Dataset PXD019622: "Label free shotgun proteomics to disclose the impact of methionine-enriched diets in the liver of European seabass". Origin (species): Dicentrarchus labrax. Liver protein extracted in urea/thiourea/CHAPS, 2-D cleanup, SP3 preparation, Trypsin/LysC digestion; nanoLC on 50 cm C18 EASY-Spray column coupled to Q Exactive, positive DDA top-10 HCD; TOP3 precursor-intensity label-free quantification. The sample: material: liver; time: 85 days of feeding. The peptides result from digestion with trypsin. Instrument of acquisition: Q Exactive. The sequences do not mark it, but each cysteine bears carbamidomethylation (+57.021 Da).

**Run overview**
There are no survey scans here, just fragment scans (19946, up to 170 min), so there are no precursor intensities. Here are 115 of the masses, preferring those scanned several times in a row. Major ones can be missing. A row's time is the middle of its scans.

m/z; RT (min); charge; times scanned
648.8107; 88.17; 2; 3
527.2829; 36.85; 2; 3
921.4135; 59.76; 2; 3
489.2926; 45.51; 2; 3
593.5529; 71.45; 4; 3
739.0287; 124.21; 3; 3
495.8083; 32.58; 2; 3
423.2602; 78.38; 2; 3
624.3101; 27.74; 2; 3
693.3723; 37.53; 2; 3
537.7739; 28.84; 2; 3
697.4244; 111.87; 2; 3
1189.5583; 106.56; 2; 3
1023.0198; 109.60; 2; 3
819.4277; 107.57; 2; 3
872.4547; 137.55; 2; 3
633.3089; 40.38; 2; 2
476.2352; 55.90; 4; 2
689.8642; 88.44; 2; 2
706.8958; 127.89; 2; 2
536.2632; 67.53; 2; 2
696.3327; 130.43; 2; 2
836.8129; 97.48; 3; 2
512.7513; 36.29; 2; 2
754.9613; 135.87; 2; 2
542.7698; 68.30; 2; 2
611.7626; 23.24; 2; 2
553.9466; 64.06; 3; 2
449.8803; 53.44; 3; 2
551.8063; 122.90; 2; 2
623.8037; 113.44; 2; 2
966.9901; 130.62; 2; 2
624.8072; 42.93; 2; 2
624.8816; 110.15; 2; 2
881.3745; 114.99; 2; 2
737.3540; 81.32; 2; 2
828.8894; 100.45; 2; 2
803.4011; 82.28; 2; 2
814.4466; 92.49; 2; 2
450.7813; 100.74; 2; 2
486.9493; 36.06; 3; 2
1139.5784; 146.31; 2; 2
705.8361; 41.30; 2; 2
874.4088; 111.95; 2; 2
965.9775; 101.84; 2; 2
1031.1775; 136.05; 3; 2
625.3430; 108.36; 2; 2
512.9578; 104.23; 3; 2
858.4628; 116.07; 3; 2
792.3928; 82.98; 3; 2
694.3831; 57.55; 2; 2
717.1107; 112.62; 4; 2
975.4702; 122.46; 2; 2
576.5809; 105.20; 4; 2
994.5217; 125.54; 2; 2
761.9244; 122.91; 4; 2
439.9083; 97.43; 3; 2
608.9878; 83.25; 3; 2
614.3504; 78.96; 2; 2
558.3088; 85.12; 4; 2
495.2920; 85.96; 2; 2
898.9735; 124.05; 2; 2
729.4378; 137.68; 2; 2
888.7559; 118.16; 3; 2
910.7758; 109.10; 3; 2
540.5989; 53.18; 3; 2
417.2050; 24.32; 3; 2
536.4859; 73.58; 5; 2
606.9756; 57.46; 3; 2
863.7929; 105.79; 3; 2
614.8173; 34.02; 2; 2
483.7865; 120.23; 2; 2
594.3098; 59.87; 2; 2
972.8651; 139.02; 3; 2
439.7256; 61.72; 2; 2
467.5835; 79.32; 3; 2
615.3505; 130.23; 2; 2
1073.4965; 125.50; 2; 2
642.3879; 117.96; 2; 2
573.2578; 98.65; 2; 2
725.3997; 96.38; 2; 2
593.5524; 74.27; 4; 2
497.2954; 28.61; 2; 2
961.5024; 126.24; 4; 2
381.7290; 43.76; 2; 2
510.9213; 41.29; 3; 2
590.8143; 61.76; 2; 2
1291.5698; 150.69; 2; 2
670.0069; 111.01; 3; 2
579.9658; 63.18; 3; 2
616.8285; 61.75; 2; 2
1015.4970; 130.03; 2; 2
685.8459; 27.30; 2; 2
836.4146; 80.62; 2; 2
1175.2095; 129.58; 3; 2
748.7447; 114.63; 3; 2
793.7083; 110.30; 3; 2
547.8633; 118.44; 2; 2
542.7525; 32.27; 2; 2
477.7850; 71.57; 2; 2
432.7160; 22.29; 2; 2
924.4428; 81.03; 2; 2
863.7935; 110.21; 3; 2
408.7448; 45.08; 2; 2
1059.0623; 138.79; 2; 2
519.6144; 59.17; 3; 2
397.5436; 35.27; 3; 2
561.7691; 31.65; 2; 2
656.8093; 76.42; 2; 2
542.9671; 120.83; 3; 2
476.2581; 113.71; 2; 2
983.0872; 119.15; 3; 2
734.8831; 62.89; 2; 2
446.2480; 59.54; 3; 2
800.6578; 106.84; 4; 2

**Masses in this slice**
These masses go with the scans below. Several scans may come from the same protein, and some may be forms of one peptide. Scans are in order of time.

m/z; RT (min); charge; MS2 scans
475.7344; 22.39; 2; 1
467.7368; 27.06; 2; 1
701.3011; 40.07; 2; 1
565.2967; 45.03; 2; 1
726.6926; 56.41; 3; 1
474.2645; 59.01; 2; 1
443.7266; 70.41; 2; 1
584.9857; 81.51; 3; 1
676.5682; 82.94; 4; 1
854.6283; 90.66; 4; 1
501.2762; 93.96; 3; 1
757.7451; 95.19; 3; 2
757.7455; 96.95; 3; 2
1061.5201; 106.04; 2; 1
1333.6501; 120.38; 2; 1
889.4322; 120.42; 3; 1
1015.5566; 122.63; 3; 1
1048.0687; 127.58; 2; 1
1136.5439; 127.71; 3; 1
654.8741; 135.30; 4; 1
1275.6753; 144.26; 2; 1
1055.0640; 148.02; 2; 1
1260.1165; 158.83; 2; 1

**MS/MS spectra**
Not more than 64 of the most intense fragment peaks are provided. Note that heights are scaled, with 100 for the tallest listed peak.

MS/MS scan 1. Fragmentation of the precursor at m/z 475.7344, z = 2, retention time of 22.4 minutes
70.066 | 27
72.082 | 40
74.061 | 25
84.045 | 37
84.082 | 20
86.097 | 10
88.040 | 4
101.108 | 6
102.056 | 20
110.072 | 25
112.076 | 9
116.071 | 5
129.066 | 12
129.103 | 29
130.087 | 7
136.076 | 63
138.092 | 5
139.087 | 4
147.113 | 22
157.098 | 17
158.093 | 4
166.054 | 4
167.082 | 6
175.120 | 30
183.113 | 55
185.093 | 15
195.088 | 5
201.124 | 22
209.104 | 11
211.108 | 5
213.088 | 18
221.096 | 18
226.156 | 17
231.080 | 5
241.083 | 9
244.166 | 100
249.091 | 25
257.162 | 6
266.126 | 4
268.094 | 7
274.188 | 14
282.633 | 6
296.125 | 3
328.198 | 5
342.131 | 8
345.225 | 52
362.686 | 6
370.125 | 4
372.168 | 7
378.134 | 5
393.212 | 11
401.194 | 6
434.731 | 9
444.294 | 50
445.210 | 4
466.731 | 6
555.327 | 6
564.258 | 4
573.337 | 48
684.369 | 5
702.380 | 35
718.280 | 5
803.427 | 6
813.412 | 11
Interpretation: M(+15.99)TEEVAVR
Probability: 99%
Source protein: Arylformamidase (A0A8P4KL81)
Fragment matches:
  72.082 imm(V)
  74.061 imm(T)
  84.045 imm(E-18)
  102.056 imm(E)
  158.093 y1-17
  175.120 y1
  185.093 b2-64
  221.096 a2
  231.080 b2-18
  249.091 b2
  257.162 y2-17
  274.188 y2
  328.198 y3-17
  345.225 y3
  378.134 b3
  393.212 y7-18^2
  444.294 y4
  466.731 precursor-18^2
  555.327 y5-18
  573.337 y5
  684.369 y6-18
  702.380 y6
  803.427 y7

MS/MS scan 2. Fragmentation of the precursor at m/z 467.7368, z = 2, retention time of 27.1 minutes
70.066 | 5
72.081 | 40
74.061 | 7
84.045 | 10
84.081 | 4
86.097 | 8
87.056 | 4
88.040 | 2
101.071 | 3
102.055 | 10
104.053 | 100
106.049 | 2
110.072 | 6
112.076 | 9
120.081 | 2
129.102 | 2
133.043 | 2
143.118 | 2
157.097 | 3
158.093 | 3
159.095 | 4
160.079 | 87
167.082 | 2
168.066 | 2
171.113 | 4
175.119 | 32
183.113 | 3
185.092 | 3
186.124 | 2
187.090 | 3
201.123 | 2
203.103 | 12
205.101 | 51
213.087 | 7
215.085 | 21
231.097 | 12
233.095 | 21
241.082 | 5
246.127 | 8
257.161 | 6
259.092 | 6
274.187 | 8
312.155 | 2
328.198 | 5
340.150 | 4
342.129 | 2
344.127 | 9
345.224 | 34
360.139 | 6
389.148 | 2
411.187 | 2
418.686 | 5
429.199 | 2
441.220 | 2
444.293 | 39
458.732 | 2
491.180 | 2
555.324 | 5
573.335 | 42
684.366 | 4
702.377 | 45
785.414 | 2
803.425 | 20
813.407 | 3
Compared with scan 1, this peptide measures about 16.00 Da lighter. Recurring here: scan 1's y1, y2, y3, y4, y5, y6 and y7. Shifted by that mass: scan 1's b2 to 233.095.
Interpretation: MTEEVAVR
Probability: 99%
Source protein: Arylformamidase (A0A8P4KL81)
Fragment matches:
  72.081 imm(V)
  74.061 imm(T)
  84.045 imm(E-18)
  102.055 imm(E)
  104.053 imm(M)
  143.118 int. VA-28
  158.093 y1-17
  171.113 int. VA
  175.119 y1
  203.103 int. TE-28
  205.101 a2
  213.087 int. TE-18
  215.085 b2-18
  231.097 int. TE
  233.095 b2
  241.082 int. EE-18
  257.161 y2-17
  259.092 int. EE
  274.187 y2
  328.198 y3-17
  342.129 int. TEE-18
  344.127 b3-18
  345.224 y3
  360.139 int. TEE
  429.199 int. EEVA
  444.293 y4
  458.732 precursor-18^2
  491.180 b4
  555.324 y5-18
  573.335 y5
  684.366 y6-18
  702.377 y6
  785.414 y7-18
  803.425 y7

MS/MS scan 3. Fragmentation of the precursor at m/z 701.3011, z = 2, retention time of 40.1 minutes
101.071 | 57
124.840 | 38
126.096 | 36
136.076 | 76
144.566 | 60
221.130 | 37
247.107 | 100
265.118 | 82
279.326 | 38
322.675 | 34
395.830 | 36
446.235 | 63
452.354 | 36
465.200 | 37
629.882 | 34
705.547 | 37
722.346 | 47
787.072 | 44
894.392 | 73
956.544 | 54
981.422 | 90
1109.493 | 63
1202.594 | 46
Interpretation: EYQSGDFEAAER
Probability: 90%
Source protein: UDP-N-acetylglucosamine--peptide N-acetylglucosaminyltransferase 110 kDa subunit (A0A8C4EMH2)
Fragment matches:
  101.071 imm(Q)
  136.076 imm(Y)
  265.118 a2
  446.235 y4
  722.346 y6
  894.392 y8
  981.422 y9
  1109.493 y10

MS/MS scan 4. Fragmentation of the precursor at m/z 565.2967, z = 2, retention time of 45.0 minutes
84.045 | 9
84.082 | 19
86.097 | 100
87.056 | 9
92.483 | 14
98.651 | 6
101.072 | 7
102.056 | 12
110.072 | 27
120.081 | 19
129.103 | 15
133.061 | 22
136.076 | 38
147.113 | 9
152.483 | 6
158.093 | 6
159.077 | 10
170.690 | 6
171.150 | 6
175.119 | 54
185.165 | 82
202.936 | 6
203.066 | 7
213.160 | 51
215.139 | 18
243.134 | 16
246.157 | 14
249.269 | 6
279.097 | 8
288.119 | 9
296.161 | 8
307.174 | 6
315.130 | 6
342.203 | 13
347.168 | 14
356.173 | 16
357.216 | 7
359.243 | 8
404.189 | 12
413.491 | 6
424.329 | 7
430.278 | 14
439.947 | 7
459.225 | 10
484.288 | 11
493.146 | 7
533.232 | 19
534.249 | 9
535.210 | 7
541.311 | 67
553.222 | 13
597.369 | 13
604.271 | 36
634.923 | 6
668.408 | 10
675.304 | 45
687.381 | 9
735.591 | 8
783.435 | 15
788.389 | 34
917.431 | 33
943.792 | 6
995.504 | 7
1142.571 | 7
Interpretation: VLELAAENDR
Probability: 99%
Source protein: CCAAT enhancer binding protein beta (cebpb, A0A8C4HP92)
Fragment matches:
  84.045 imm(E-18)
  86.097 imm(L/I)
  87.056 imm(N)
  102.056 imm(E)
  158.093 y1-17
  175.119 y1
  185.165 a2
  213.160 b2
  215.139 int. LE-28
  243.134 int. LE
  315.130 int. AEN
  342.203 b3
  404.189 y3
  459.225 y8^2
  533.232 y4
  597.369 b6
  604.271 y5
  675.304 y6
  788.389 y7
  917.431 y8

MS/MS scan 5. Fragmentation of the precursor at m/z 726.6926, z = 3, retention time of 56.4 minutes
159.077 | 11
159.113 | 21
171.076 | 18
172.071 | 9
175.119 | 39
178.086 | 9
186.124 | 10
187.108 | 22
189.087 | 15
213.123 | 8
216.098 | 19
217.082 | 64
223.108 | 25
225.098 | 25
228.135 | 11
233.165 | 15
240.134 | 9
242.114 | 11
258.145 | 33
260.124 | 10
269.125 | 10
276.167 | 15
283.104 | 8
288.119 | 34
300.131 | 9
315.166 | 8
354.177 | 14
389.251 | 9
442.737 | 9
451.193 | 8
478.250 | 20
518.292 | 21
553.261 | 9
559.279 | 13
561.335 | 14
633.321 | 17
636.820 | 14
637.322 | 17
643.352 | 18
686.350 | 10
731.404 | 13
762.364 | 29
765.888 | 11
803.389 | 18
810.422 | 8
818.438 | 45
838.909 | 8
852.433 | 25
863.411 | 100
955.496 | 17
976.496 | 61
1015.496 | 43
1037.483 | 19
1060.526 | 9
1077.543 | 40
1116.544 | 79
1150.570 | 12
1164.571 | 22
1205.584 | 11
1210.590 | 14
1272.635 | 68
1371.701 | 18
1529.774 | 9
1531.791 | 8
Interpretation: FLSHQVFNSYHSETNIVR
Probability: 90%
Source protein: Glycine cleavage system P protein (gldc, A0A8C4I757)
Fragment matches:
  175.119 y1
  233.165 a2
  478.250 y8^2
  731.404 y6
  818.438 y7
  838.909 y14-17^2
  955.496 y8
  1060.526 b9
  1205.584 y10

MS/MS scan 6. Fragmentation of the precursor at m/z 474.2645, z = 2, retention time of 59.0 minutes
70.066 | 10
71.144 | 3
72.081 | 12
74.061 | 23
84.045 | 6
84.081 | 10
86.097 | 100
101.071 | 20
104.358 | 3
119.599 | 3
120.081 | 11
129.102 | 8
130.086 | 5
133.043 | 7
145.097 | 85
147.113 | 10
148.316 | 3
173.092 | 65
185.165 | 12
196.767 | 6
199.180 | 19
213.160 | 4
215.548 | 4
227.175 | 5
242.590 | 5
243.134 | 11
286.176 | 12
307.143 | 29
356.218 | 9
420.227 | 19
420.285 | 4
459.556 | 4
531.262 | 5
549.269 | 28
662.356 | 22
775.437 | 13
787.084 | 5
Interpretation: TALLELCK
Probability: 99%
Source protein: Annexin (anxa1a, A0A8P4KE11)
Fragment matches:
  74.061 a1
  84.045 imm(E-18)
  84.081 imm(K-17)
  86.097 imm(L/I)
  129.102 y1-18
  130.086 y1-17
  133.043 imm(C(cam))
  145.097 a2
  147.113 y1
  173.092 b2
  199.180 int. LL-28
  227.175 int. LL
  243.134 int. LE
  286.176 b3
  307.143 y2
  356.218 int. LLE
  420.227 y3
  531.262 y4-18
  549.269 y4
  662.356 y5
  775.437 y6

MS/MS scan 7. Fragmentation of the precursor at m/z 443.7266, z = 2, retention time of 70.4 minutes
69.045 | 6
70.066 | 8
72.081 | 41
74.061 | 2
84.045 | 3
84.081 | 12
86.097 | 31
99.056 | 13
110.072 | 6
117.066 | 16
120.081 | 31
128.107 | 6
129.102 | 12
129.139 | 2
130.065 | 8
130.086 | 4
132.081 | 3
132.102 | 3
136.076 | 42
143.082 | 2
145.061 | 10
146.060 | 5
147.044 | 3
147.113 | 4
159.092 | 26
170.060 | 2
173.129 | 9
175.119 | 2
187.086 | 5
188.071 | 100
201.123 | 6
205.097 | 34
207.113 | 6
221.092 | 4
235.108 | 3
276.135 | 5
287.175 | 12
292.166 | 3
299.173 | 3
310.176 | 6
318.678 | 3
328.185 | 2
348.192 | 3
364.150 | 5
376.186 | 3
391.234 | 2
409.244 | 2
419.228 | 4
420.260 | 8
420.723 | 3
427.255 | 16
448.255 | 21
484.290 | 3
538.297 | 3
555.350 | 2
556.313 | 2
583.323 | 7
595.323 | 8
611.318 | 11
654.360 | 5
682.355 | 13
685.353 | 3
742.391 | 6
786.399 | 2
Interpretation: QFGYFPK
Probability: 40%
Source protein: SH3 domain-containing protein (A0A8P4GC86), if the peptide is right
Fragment matches:
  70.066 imm(P)
  84.045 imm(Q-17)
  84.081 imm(K-17)
  120.081 imm(F)
  129.102 y1-18
  130.086 y1-17
  136.076 imm(Y)
  147.113 y1
  276.135 b2
  391.234 y3
  611.318 y5

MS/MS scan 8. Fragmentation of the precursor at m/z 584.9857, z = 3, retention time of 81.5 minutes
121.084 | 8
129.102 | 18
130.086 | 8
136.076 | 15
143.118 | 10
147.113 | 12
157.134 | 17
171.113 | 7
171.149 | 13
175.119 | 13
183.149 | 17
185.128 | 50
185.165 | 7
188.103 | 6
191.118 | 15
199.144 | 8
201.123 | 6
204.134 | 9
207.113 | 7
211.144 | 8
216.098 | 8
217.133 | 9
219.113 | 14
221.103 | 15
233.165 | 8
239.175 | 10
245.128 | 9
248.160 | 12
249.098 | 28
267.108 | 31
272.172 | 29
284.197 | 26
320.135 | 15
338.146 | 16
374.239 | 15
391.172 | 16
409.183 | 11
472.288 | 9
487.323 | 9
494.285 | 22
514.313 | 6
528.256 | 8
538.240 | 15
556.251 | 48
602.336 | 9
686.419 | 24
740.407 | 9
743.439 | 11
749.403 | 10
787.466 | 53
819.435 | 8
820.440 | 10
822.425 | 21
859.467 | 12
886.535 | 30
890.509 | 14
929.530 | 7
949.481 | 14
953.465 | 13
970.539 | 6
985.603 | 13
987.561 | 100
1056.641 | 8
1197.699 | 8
Interpretation: EHAAFPLPFIRPETK
Probability: 99%
Source protein: Glycine cleavage system P protein (gldc, A0A8C4I757)
Fragment matches:
  129.102 y1-18
  130.086 y1-17
  147.113 y1
  248.160 y2
  249.098 b2-18
  267.108 b2
  320.135 b3-18
  338.146 b3
  391.172 b4-18
  409.183 b4
  494.285 y8^2
  514.313 int. PFIR
  528.256 a5
  538.240 b5-18
  556.251 b5
  740.407 int. PFIRPE
  743.439 y6
  890.509 y7
  970.539 y8-17
  987.561 y8
  1197.699 y10

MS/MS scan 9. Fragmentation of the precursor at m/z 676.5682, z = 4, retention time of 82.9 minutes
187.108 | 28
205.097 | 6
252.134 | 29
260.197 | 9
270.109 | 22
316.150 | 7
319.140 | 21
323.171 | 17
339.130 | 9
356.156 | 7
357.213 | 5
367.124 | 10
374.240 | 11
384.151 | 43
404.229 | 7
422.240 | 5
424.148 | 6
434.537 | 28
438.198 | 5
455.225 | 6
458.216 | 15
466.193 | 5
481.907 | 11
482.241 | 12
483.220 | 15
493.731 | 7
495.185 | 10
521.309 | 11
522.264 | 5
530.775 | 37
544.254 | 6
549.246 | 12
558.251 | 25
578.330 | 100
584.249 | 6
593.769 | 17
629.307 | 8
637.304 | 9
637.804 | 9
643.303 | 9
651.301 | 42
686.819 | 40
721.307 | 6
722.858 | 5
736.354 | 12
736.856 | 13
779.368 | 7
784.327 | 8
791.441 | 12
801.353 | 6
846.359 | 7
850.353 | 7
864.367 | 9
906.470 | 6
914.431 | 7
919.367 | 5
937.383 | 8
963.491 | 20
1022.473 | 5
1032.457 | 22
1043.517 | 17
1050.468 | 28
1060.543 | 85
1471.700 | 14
Interpretation: no peptide assigned

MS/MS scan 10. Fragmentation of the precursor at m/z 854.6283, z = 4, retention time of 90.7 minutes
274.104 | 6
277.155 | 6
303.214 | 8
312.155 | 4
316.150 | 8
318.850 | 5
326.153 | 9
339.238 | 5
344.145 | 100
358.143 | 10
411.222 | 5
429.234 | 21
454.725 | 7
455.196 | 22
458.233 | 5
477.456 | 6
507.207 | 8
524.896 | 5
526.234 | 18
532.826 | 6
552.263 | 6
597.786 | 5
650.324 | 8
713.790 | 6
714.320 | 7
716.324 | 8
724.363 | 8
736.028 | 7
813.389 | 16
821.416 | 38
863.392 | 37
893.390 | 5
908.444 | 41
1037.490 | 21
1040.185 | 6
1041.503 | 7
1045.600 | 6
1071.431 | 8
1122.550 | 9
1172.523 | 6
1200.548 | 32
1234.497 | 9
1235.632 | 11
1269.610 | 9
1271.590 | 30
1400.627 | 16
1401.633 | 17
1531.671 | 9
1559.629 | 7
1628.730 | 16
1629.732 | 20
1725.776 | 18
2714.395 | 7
Interpretation: IDDIYGDQHLVCTCPPMEAYESPYEEKR
Probability: 90%
Source protein: Glycine cleavage system P protein (gldc, A0A8C4I757)
Fragment matches:
  277.155 int. IY
  303.214 y2
  316.150 a3
  326.153 int. PPM
  344.145 b3
  358.143 int. PME
  454.725 y7^2
  455.196 int. PPME
  507.207 int. DDIY
  526.234 int. PPMEA
  724.363 y5
  821.416 y6
  863.392 y14^2
  908.444 y7
  1037.490 y8
  1200.548 y9
  1269.610 b11
  1271.590 y10
  1400.627 y11
  1401.633 y11 isotope
  1531.671 y12
  1628.730 y13
  1629.732 y13 isotope
  1725.776 y14

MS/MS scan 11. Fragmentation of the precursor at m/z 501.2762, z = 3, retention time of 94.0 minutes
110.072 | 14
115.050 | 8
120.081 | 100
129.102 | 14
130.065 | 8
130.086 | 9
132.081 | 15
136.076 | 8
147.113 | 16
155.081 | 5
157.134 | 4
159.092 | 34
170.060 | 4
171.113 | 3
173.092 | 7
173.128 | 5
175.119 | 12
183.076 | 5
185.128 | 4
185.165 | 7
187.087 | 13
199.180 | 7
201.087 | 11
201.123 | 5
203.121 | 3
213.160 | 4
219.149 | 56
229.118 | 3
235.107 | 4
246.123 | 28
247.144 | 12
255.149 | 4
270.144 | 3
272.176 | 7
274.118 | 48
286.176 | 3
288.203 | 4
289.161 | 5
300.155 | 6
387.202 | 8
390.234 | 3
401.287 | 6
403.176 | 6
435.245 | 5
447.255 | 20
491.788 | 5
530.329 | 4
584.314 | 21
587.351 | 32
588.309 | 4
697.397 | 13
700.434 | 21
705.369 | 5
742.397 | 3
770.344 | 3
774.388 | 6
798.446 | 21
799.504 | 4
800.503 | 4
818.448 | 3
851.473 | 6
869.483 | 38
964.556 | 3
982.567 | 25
Interpretation: VFSWLATLHGGSVK
Probability: 99%
Source protein: Cytochrome c oxidase subunit 1 (COX1, A0A0A7BWM0)
Fragment matches:
  110.072 imm(H)
  115.050 int. GG
  120.081 imm(F)
  129.102 y1-18
  130.086 y1-17
  147.113 y1
  155.081 int. AT-18
  157.134 int. LA-28
  159.092 imm(W)
  173.092 int. AT
  185.128 int. LA
  219.149 a2
  235.107 int. FS
  246.123 int. SW-28
  247.144 b2
  274.118 int. SW
  286.176 int. LAT
  387.202 int. SWL
  390.234 y4
  435.245 y9^2
  447.255 y5
  491.788 y10^2
  584.314 y6
  697.397 y7
  798.446 y8
  851.473 y9-18
  869.483 y9
  964.556 y10-18
  982.567 y10
Likely interfering peptide: EAVLGELLR, 2+, precursor 500.30. Ions: y1 175.119, b2 201.087, y2 288.203, b3 300.155, y3 401.287, y4 530.329, y5 587.351, y6 700.434, y7 799.504

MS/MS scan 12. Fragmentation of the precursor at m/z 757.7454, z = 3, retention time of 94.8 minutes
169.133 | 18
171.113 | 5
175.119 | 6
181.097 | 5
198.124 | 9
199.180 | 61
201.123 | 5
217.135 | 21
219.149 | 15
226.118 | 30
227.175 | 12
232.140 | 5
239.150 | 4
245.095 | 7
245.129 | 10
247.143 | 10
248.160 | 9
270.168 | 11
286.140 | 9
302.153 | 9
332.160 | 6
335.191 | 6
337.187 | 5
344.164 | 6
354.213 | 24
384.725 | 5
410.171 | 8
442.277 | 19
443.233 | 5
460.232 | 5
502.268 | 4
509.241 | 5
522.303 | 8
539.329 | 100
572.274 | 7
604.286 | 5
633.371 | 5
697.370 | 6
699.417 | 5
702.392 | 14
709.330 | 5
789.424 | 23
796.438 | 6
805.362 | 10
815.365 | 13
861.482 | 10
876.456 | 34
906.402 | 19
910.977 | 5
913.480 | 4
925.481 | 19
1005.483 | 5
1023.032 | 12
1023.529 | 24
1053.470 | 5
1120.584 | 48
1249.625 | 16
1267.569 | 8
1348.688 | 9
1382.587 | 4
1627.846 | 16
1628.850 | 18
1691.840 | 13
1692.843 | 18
Interpretation: LIPQKPM(+15.99)VVEPFSSYPPLGR
Probability: 99%
Source protein: Elongation factor 1-alpha (LOC127358272, A0A8C4GTH8)
Fragment matches:
  171.113 int. LG
  175.119 y1
  198.124 int. PQ-28
  199.180 a2
  217.135 int. PF-28
  226.118 int. PQ
  227.175 b2
  232.140 y2
  245.095 int. PM(+15.99)
  245.129 int. PF
  270.168 y5^2
  332.160 int. PFS
  344.164 int. PM(+15.99)V
  354.213 int. PQK
  442.277 y4
  443.233 int. PM(+15.99)VV
  522.303 y5-17
  539.329 y5
  572.274 int. PM(+15.99)VVE
  697.370 int. PQKPM(+15.99)V
  702.392 y6
  789.424 y7
  876.456 y8
  1023.032 y18^2
  1023.529 y9
  1120.584 y10
  1249.625 y11
  1348.688 y12
  1627.846 y15-64
  1628.850 y15-64 isotope
  1691.840 y15
  1692.843 y15 isotope

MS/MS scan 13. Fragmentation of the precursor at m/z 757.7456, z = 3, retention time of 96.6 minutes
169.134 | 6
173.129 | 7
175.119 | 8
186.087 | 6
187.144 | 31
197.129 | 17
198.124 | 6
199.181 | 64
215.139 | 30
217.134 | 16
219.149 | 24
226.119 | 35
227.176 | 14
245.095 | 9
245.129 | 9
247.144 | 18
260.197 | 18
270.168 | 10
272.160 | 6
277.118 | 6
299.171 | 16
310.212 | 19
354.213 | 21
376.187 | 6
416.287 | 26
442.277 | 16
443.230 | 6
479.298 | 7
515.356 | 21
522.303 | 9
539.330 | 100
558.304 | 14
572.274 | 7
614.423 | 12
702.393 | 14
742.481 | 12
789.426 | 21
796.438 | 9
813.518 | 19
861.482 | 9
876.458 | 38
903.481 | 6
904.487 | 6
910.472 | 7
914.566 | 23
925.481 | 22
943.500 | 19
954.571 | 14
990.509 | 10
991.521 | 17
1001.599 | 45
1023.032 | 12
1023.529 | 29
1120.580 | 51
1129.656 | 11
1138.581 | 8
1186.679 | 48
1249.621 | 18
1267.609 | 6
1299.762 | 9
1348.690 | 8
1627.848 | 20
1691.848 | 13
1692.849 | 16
Same precursor as scan 12, but 2 min later. Shared peaks include scan 12's y7, y8, y9, y10, y11, y12, y15 and y18^2.
Interpretation: LIPQKPM(+15.99)VVEPFSSYPPLGR
Probability: 99%
Source protein: Elongation factor 1-alpha (LOC127358272, A0A8C4GTH8)
Fragment matches:
  175.119 y1
  199.181 a2
  227.176 b2
  270.168 y5^2
  354.213 int. PQK
  442.277 y4
  443.230 int. PM(+15.99)VV
  522.303 y5-17
  539.330 y5
  572.274 int. PM(+15.99)VVE
  702.393 y6
  789.426 y7
  876.458 y8
  910.472 y16^2
  1023.032 y18^2
  1023.529 y9
  1120.580 y10
  1249.621 y11
  1348.690 y12
  1627.848 y15-64
  1691.848 y15
  1692.849 y15 isotope

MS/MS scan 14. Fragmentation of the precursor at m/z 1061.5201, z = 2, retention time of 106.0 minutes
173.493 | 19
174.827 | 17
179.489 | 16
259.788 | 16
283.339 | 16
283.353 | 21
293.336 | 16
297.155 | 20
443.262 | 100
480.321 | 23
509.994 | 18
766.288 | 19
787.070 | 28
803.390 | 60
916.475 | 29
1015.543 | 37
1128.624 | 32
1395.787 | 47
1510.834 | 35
Interpretation: SFCSMGGPGLIVIGSSEPAQK
Probability: 90%
Source protein: Dimethylarginine dimethylaminohydrolase 1 (ddah1, A0A8C4HNV5)
Fragment matches:
  297.155 int. PAQ
  443.262 y4
  480.321 int. PGLIV
  803.390 y8
  916.475 y9
  1015.543 y10
  1128.624 y11
  1395.787 y14

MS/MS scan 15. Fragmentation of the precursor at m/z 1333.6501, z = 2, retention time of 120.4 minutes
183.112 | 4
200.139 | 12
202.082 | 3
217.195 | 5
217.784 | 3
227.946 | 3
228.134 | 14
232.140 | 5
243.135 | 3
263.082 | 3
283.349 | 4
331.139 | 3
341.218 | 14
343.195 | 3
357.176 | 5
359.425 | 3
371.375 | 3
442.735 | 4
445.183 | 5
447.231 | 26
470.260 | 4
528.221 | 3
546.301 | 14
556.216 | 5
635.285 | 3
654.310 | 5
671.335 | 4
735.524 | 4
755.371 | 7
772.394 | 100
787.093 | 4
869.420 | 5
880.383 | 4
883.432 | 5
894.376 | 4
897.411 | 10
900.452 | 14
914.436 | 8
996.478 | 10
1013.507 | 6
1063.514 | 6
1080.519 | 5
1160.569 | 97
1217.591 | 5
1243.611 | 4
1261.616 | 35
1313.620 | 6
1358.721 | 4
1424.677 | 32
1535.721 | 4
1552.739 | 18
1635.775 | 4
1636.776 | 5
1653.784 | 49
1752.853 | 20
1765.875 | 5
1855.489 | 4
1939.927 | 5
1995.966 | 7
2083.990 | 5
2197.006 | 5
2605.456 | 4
Interpretation: NLLENSGWVTQYTPYQPEVSQGR
Probability: 99%
Source protein: Glycine cleavage system P protein (gldc, A0A8C4I757)
Fragment matches:
  200.139 a2
  202.082 int. NS
  228.134 b2
  232.140 y2
  243.135 int. LE
  331.139 int. SGW
  341.218 b3
  357.176 int. LEN
  445.183 int. NSGW
  447.231 y4
  470.260 b4
  546.301 y5
  654.310 b6-17
  671.335 b6
  755.371 y7-17
  772.394 y7
  883.432 y8-17
  897.411 b8-17
  900.452 y8
  914.436 b8
  996.478 b9-17
  1013.507 b9
  1063.514 y9
  1160.569 y10
  1243.611 y11-18
  1261.616 y11
  1424.677 y12
  1535.721 y13-17
  1552.739 y13
  1635.775 y14-18
  1636.776 y14-18 isotope
  1653.784 y14
  1752.853 y15
  1995.966 y17

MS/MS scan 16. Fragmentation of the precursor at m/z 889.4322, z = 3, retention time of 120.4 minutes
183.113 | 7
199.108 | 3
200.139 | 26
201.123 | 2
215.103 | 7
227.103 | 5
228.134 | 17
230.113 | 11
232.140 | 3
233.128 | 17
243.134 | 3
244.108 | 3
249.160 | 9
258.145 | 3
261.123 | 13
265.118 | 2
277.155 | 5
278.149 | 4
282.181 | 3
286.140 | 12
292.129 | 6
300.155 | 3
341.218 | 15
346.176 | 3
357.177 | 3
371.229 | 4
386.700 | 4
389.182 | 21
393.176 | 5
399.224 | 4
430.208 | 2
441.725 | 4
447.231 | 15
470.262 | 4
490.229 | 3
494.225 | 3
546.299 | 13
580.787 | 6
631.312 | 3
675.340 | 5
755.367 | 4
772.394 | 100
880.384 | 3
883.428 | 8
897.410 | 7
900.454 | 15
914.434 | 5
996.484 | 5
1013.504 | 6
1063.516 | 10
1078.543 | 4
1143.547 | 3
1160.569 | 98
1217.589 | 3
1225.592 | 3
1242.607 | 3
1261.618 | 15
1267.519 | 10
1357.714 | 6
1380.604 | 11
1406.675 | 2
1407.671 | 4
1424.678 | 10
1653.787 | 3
The same neutral mass as scan 15, in a different charge state and at about the same time. The peaks in common include that scan's y5, y7, y8, y9, y10, y11, y12 and y14.
Interpretation: NLLENSGWVTQYTPYQPEVSQGR
Probability: 99%
Source protein: Glycine cleavage system P protein (gldc, A0A8C4I757)
Fragment matches:
  183.113 int. VT-18
  199.108 int. TP
  200.139 a2
  201.123 int. VT
  227.103 int. PE
  228.134 b2
  230.113 int. TQ
  232.140 y2
  233.128 int. PY-28
  243.134 int. LE
  244.108 int. GW
  261.123 int. PY
  265.118 int. YT
  292.129 int. QY
  341.218 b3
  357.177 int. LEN
  386.700 y7^2
  389.182 int. PYQ
  393.176 int. TQY
  430.208 y4-17
  441.725 y8-18^2
  447.231 y4
  470.262 b4
  490.229 int. QYTP
  494.225 int. TQYT
  546.299 y5
  580.787 y10^2
  631.312 y11^2
  675.340 y6
  755.367 y7-17
  772.394 y7
  883.428 precursor-18^3
  897.410 b8-17
  900.454 y8
  914.434 b8
  996.484 b9-17
  1013.504 b9
  1063.516 y9
  1143.547 y10-17
  1160.569 y10
  1225.592 b11-17
  1242.607 b11
  1261.618 y11
  1406.675 y12-18
  1407.671 y12-18 isotope
  1424.678 y12
  1653.787 y14

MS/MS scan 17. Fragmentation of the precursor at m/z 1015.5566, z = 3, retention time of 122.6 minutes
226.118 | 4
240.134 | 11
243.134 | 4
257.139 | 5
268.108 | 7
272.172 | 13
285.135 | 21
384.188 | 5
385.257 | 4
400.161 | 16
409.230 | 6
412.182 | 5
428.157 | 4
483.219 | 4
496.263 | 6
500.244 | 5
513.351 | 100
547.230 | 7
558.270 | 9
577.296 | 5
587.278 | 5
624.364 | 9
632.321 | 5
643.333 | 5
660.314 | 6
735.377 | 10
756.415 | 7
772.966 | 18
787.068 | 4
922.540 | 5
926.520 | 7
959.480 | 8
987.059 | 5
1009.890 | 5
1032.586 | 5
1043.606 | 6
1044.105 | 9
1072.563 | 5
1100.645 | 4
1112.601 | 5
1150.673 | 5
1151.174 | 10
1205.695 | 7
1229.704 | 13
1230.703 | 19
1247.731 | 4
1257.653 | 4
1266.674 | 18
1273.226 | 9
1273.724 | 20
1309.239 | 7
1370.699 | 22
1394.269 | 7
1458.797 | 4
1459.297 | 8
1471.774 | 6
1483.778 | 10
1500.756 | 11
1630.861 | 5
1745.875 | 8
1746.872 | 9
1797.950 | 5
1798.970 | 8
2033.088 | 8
Interpretation: KEGNASGTTLLEALDAILPPARPTDKPLR
Probability: 90%
Source protein: Elongation factor 1-alpha (LOC127358272, A0A8C4GTH8)
Fragment matches:
  240.134 b2-18
  243.134 int. LE
  285.135 b6-18^2
  385.257 y3
  412.182 b4-17
  483.219 b5-17
  500.244 b5
  513.351 y4
  587.278 b6
  624.364 y11^2
  772.966 y14^2
  922.540 y17^2
  959.480 b10
  987.059 y18^2
  1009.890 precursor-17^3
  1043.606 y19^2
  1044.105 y19^2 isotope
  1072.563 b11
  1150.673 y10
  1229.704 y23^2
  1230.703 y11-17
  1247.731 y11
  1257.653 b25-18^2
  1266.674 b25^2
  1273.226 y24^2
  1273.724 y24^2 isotope
  1394.269 y27^2
  1458.797 y28^2
  1459.297 y28^2 isotope
  1500.756 b15
  1797.950 b18

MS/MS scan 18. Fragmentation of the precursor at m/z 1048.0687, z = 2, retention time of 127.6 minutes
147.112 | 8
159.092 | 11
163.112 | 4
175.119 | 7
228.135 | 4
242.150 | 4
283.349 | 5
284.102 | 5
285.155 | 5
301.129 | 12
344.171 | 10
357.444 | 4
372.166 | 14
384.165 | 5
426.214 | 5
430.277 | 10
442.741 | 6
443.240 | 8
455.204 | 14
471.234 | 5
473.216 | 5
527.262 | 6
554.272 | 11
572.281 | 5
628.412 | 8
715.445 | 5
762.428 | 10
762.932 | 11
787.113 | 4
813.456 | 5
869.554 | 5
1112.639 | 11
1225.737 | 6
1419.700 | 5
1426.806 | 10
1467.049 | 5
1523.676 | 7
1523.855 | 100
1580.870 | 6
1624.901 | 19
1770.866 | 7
Interpretation: WGGAVTPGGSLNEQIVVALAR
Probability: 99%
Source protein: Acyl-CoA-binding domain-containing protein 5 (ACBD5A, E6ZJB2)
Fragment matches:
  159.092 imm(W)
  175.119 y1
  228.135 int. LN
  242.150 int. QI
  285.155 int. GGAV
  301.129 b3
  344.171 a4
  372.166 b4
  430.277 y4
  443.240 a5
  471.234 b5
  554.272 b6-18
  572.281 b6
  628.412 y6
  762.428 y15^2
  762.932 y15^2 isotope
  869.554 y8
  1112.639 y10
  1426.806 y14
  1523.855 y15
  1624.901 y16

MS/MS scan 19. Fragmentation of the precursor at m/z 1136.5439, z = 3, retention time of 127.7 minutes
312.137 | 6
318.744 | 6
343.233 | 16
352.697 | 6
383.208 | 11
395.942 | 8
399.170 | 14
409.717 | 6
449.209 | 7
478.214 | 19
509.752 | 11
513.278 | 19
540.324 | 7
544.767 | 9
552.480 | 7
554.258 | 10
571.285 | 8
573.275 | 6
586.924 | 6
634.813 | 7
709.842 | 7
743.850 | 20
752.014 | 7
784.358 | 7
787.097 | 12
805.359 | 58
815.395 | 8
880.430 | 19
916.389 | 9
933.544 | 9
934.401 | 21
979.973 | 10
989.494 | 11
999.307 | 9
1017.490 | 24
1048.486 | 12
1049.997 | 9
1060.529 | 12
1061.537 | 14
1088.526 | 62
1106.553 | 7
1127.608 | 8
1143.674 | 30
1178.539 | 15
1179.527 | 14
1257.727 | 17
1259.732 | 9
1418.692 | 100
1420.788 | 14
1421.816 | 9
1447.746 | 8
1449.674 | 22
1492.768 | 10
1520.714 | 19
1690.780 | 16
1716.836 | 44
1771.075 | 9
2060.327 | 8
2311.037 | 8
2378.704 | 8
Interpretation: RLQDYGFHAPTMSWPVAGTLMIEPTESEDK at M+1
Probability: 90%
Source protein: Glycine cleavage system P protein (gldc, A0A8C4I757)
Fragment matches:
  383.208 int. WPV
  478.214 y4
  513.278 b4
  544.767 b9^2
  634.813 b11-18^2
  743.850 b13-18^2
  805.359 y7
  880.430 b7
  916.389 y8-18
  934.401 y8
  989.494 a8
  1017.490 b8
  1049.997 b19-17^2
  1060.529 a9
  1061.537 a9 isotope
  1088.526 b9
  1449.674 y13
  1520.714 y14
  1690.780 b14
  1716.836 y16

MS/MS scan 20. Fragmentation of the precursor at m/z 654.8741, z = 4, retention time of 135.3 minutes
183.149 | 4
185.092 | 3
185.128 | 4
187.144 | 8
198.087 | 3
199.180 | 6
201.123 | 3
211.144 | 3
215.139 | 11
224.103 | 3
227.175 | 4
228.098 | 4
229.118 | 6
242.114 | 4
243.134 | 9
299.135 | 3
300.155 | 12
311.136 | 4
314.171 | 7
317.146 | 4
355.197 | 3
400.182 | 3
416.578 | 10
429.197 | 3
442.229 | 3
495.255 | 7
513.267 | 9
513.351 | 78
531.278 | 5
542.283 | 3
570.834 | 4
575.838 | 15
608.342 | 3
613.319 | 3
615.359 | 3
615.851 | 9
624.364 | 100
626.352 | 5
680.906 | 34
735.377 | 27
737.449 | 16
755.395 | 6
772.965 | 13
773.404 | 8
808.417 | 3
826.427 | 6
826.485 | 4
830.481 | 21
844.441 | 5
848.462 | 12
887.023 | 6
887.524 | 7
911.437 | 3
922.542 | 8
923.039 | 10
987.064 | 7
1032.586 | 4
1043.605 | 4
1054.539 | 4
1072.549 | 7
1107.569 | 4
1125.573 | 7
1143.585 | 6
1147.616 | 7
Against scan 17, this peptide measures about 428.18 Da lighter. Recurring here: scan 17's y4, y11^2, y14^2, y17^2, y18^2 and y19^2.
Interpretation: ASGTTLLEALDAILPPARPTDKPLR
Probability: 99%
Source protein: Elongation factor 1-alpha (LOC127358272, A0A8C4GTH8)
Fragment matches:
  183.149 int. LP-28
  185.128 int. AL
  187.144 int. TL-28
  198.087 b3-18
  199.180 int. LL-28
  201.123 int. LD-28
  211.144 int. LP
  215.139 int. TL
  227.175 int. LL
  229.118 int. LD
  243.134 int. LE
  299.135 b4-18
  300.155 int. ALD
  314.171 int. LEA
  317.146 b4
  400.182 b5-18
  416.578 y11^3
  429.197 int. EALD
  442.229 int. PTDK
  513.267 b6-18
  513.351 y4
  531.278 b6
  575.838 y10^2
  615.359 y17^3
  615.851 y11-17^2
  624.364 y11^2
  626.352 b7-18
  680.906 y12^2
  737.449 y13^2
  755.395 b8-18
  772.965 y14^2
  773.404 b8
  826.427 b9-18
  826.485 y7
  830.481 y15^2
  844.441 b9
  887.023 y16^2
  887.524 y16^2 isotope
  922.542 y17^2
  923.039 y17^2 isotope
  987.064 y18^2
  1043.605 y19^2
  1054.539 b11-18
  1072.549 b11
  1125.573 b12-18
  1143.585 b12

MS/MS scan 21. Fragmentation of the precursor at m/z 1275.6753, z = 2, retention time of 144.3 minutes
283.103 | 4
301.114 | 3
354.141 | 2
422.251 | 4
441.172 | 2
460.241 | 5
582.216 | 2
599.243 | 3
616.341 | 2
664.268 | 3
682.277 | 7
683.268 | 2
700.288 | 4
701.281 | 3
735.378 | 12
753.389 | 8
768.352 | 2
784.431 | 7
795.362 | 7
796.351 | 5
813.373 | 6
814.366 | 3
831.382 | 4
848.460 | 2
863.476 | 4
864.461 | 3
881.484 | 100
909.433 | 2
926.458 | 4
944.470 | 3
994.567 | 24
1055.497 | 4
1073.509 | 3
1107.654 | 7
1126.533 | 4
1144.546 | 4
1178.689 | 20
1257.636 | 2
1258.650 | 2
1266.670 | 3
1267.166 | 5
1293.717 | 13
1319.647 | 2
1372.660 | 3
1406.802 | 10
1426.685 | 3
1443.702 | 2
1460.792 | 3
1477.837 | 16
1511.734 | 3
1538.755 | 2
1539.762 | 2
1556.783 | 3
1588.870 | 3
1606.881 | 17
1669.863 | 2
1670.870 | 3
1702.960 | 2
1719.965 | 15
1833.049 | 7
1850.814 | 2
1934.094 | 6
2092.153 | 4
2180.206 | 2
Interpretation: EGNASGTTLLEALDAILPPARPTDK
Probability: 99%
Source protein: Elongation factor 1-alpha (LOC127358272, A0A8C4GTH8)
Fragment matches:
  283.103 b3-18
  301.114 b3
  354.141 b4-18
  422.251 int. PPAR
  441.172 b5-18
  460.241 y4
  599.243 b7-18
  616.341 y5
  700.288 b8-18
  784.431 y7
  813.373 b9-18
  831.382 b9
  863.476 y8-18
  864.461 y8-17
  881.484 y8
  926.458 b10-18
  944.470 b10
  994.567 y9
  1055.497 b11-18
  1073.509 b11
  1107.654 y10
  1126.533 b12-18
  1144.546 b12
  1178.689 y11
  1257.636 b13
  1258.650 b13 isotope
  1266.670 precursor-18^2
  1267.166 precursor-17^2
  1293.717 y12
  1372.660 b14
  1406.802 y13
  1443.702 b15
  1477.837 y14
  1539.762 b16-17
  1556.783 b16
  1588.870 y15-18
  1606.881 y15
  1669.863 b17
  1670.870 b17 isotope
  1719.965 y16
  1833.049 y17
  1934.094 y18
  2092.153 y20

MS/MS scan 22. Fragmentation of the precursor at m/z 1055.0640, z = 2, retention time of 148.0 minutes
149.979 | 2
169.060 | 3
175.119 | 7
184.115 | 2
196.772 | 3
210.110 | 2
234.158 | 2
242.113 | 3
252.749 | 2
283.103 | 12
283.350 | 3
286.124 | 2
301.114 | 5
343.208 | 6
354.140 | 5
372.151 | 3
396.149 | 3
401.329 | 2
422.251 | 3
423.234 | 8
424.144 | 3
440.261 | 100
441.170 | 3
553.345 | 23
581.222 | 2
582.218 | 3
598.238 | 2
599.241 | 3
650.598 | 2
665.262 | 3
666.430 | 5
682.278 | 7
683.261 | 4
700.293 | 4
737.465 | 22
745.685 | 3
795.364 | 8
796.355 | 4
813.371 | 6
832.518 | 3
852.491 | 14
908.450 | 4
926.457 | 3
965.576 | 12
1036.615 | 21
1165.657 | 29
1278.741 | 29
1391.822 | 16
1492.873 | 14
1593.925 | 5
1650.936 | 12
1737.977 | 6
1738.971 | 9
Against scan 21, the neutral mass is about 441.22 Da lighter. Shared peaks include that scan's b3. Moved by the same mass: that scan's y5 to 175.119 (y1 here), y7 to 343.208 (y3 here), y8 to 440.261 (y4 here), y9 to 553.345 (y5 here), y10 to 666.430 (y6 here).
Interpretation: EGNASGTTLLEALDAILPPAR
Probability: 99%
Source protein: Elongation factor 1-alpha (LOC127358272, A0A8C4GTH8)
Fragment matches:
  169.060 b2-18
  175.119 y1
  283.103 b3-18
  301.114 b3
  343.208 y3
  354.140 b4-18
  372.151 b4
  422.251 y4-18
  423.234 y4-17
  440.261 y4
  441.170 b5-18
  553.345 y5
  599.241 b7-18
  666.430 y6
  700.293 b8-18
  737.465 y7
  813.371 b9-18
  852.491 y8
  926.457 b10-18
  965.576 y9
  1036.615 y10
  1165.657 y11
  1278.741 y12
  1391.822 y13
  1492.873 y14
  1593.925 y15
  1650.936 y16
  1737.977 y17
  1738.971 y17 isotope

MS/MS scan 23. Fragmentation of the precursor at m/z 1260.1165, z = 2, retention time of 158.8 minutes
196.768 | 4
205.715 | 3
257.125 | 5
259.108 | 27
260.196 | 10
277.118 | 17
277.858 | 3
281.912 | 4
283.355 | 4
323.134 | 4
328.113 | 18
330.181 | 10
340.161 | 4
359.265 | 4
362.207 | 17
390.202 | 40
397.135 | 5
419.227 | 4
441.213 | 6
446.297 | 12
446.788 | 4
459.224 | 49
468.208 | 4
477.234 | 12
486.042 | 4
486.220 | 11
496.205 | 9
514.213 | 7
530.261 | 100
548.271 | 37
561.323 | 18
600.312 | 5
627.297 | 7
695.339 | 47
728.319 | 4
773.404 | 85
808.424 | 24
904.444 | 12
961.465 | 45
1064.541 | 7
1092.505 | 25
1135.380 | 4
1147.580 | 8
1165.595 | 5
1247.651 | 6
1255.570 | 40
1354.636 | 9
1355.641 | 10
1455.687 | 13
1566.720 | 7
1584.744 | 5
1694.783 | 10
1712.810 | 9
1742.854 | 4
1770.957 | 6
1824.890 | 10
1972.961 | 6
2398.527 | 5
Interpretation: (+42.01)-SFISAFLQQTVYMGMPDDSVLK
Probability: 99%
Source protein: Annexin (anxa1a, A0A8P4KE11)
Fragment matches:
  257.125 int. QQ
  259.108 b2-18
  260.196 y2
  277.118 b2
  328.113 int. PDD
  359.265 y3
  362.207 a3
  390.202 b3
  419.227 int. FISA
  446.297 y4
  459.224 b4-18
  477.234 b4
  514.213 int. PDDSV
  530.261 b5-18
  548.271 b5
  561.323 y5
  627.297 int. PDDSVL
  695.339 b6
  773.404 y7
  808.424 b7
  904.444 y8
  961.465 y9
  1064.541 b9
  1092.505 y10
  1147.580 b10-18
  1165.595 b10
  1255.570 y11
  1354.636 y12
  1355.641 y12 isotope
  1455.687 y13
  1566.720 y14-17
  1694.783 y15-17
  1824.890 y16

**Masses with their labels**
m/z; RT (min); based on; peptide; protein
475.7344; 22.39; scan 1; M(+15.99)TEEVAVR; Arylformamidase (A0A8P4KL81)
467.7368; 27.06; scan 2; MTEEVAVR; Arylformamidase (A0A8P4KL81)
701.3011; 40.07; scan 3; EYQSGDFEAAER; UDP-N-acetylglucosamine--peptide N-acetylglucosaminyltransferase 110 kDa subunit (A0A8C4EMH2)
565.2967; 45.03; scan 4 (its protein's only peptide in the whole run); VLELAAENDR; cebpb (rests on one peptide)
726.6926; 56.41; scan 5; FLSHQVFNSYHSETNIVR; gldc
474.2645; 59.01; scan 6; TALLELCK; anxa1a
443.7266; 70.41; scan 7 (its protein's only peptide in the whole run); QFGYFPK (only a guess); SH3 domain-containing protein (A0A8P4GC86), if the peptide is right (rests on one peptide)
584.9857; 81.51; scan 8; EHAAFPLPFIRPETK; gldc
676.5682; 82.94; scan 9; unknown; -
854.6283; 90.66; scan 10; IDDIYGDQHLVCTCPPMEAYESPYEEKR; gldc
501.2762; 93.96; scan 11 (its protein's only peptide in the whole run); VFSWLATLHGGSVK; COX1 (rests on one peptide)
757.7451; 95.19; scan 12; LIPQKPM(+15.99)VVEPFSSYPPLGR; Elongation factor 1-alpha (A0A8C4GTH8)
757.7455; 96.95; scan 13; LIPQKPM(+15.99)VVEPFSSYPPLGR; Elongation factor 1-alpha (A0A8C4GTH8)
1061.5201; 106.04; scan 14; SFCSMGGPGLIVIGSSEPAQK; ddah1
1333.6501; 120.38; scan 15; NLLENSGWVTQYTPYQPEVSQGR; gldc
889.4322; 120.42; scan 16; NLLENSGWVTQYTPYQPEVSQGR; gldc
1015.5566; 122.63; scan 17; KEGNASGTTLLEALDAILPPARPTDKPLR; Elongation factor 1-alpha (A0A8C4GTH8)
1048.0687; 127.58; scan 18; WGGAVTPGGSLNEQIVVALAR; ACBD5A
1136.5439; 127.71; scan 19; RLQDYGFHAPTMSWPVAGTLMIEPTESEDK at M+1; gldc
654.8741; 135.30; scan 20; ASGTTLLEALDAILPPARPTDKPLR; Elongation factor 1-alpha (A0A8C4GTH8)
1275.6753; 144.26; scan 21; EGNASGTTLLEALDAILPPARPTDK; Elongation factor 1-alpha (A0A8C4GTH8)
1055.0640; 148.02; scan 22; EGNASGTTLLEALDAILPPAR; Elongation factor 1-alpha (A0A8C4GTH8)
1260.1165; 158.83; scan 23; (+42.01)-SFISAFLQQTVYMGMPDDSVLK; anxa1a

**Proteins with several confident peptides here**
- Scans 5, 8, 10, 15, 16 and 19: 5 peptides of Glycine cleavage system P protein (gldc, A0A8C4I757). These scans cover residues 161-183, 530-547, 895-924, 978-992 and 1000-1027 of its 1030 residues.
- Scans 6 and 23: 2 peptides of Annexin (anxa1a, A0A8P4KE11). These scans cover residues 2-23 and 170-177 of its 337 residues.
- Scans 12, 13, 17, 20, 21 and 22: 5 peptides of Elongation factor 1-alpha (LOC127358272, A0A8C4GTH8). These scans cover residues 219-247 and 404-423 of its 462 residues.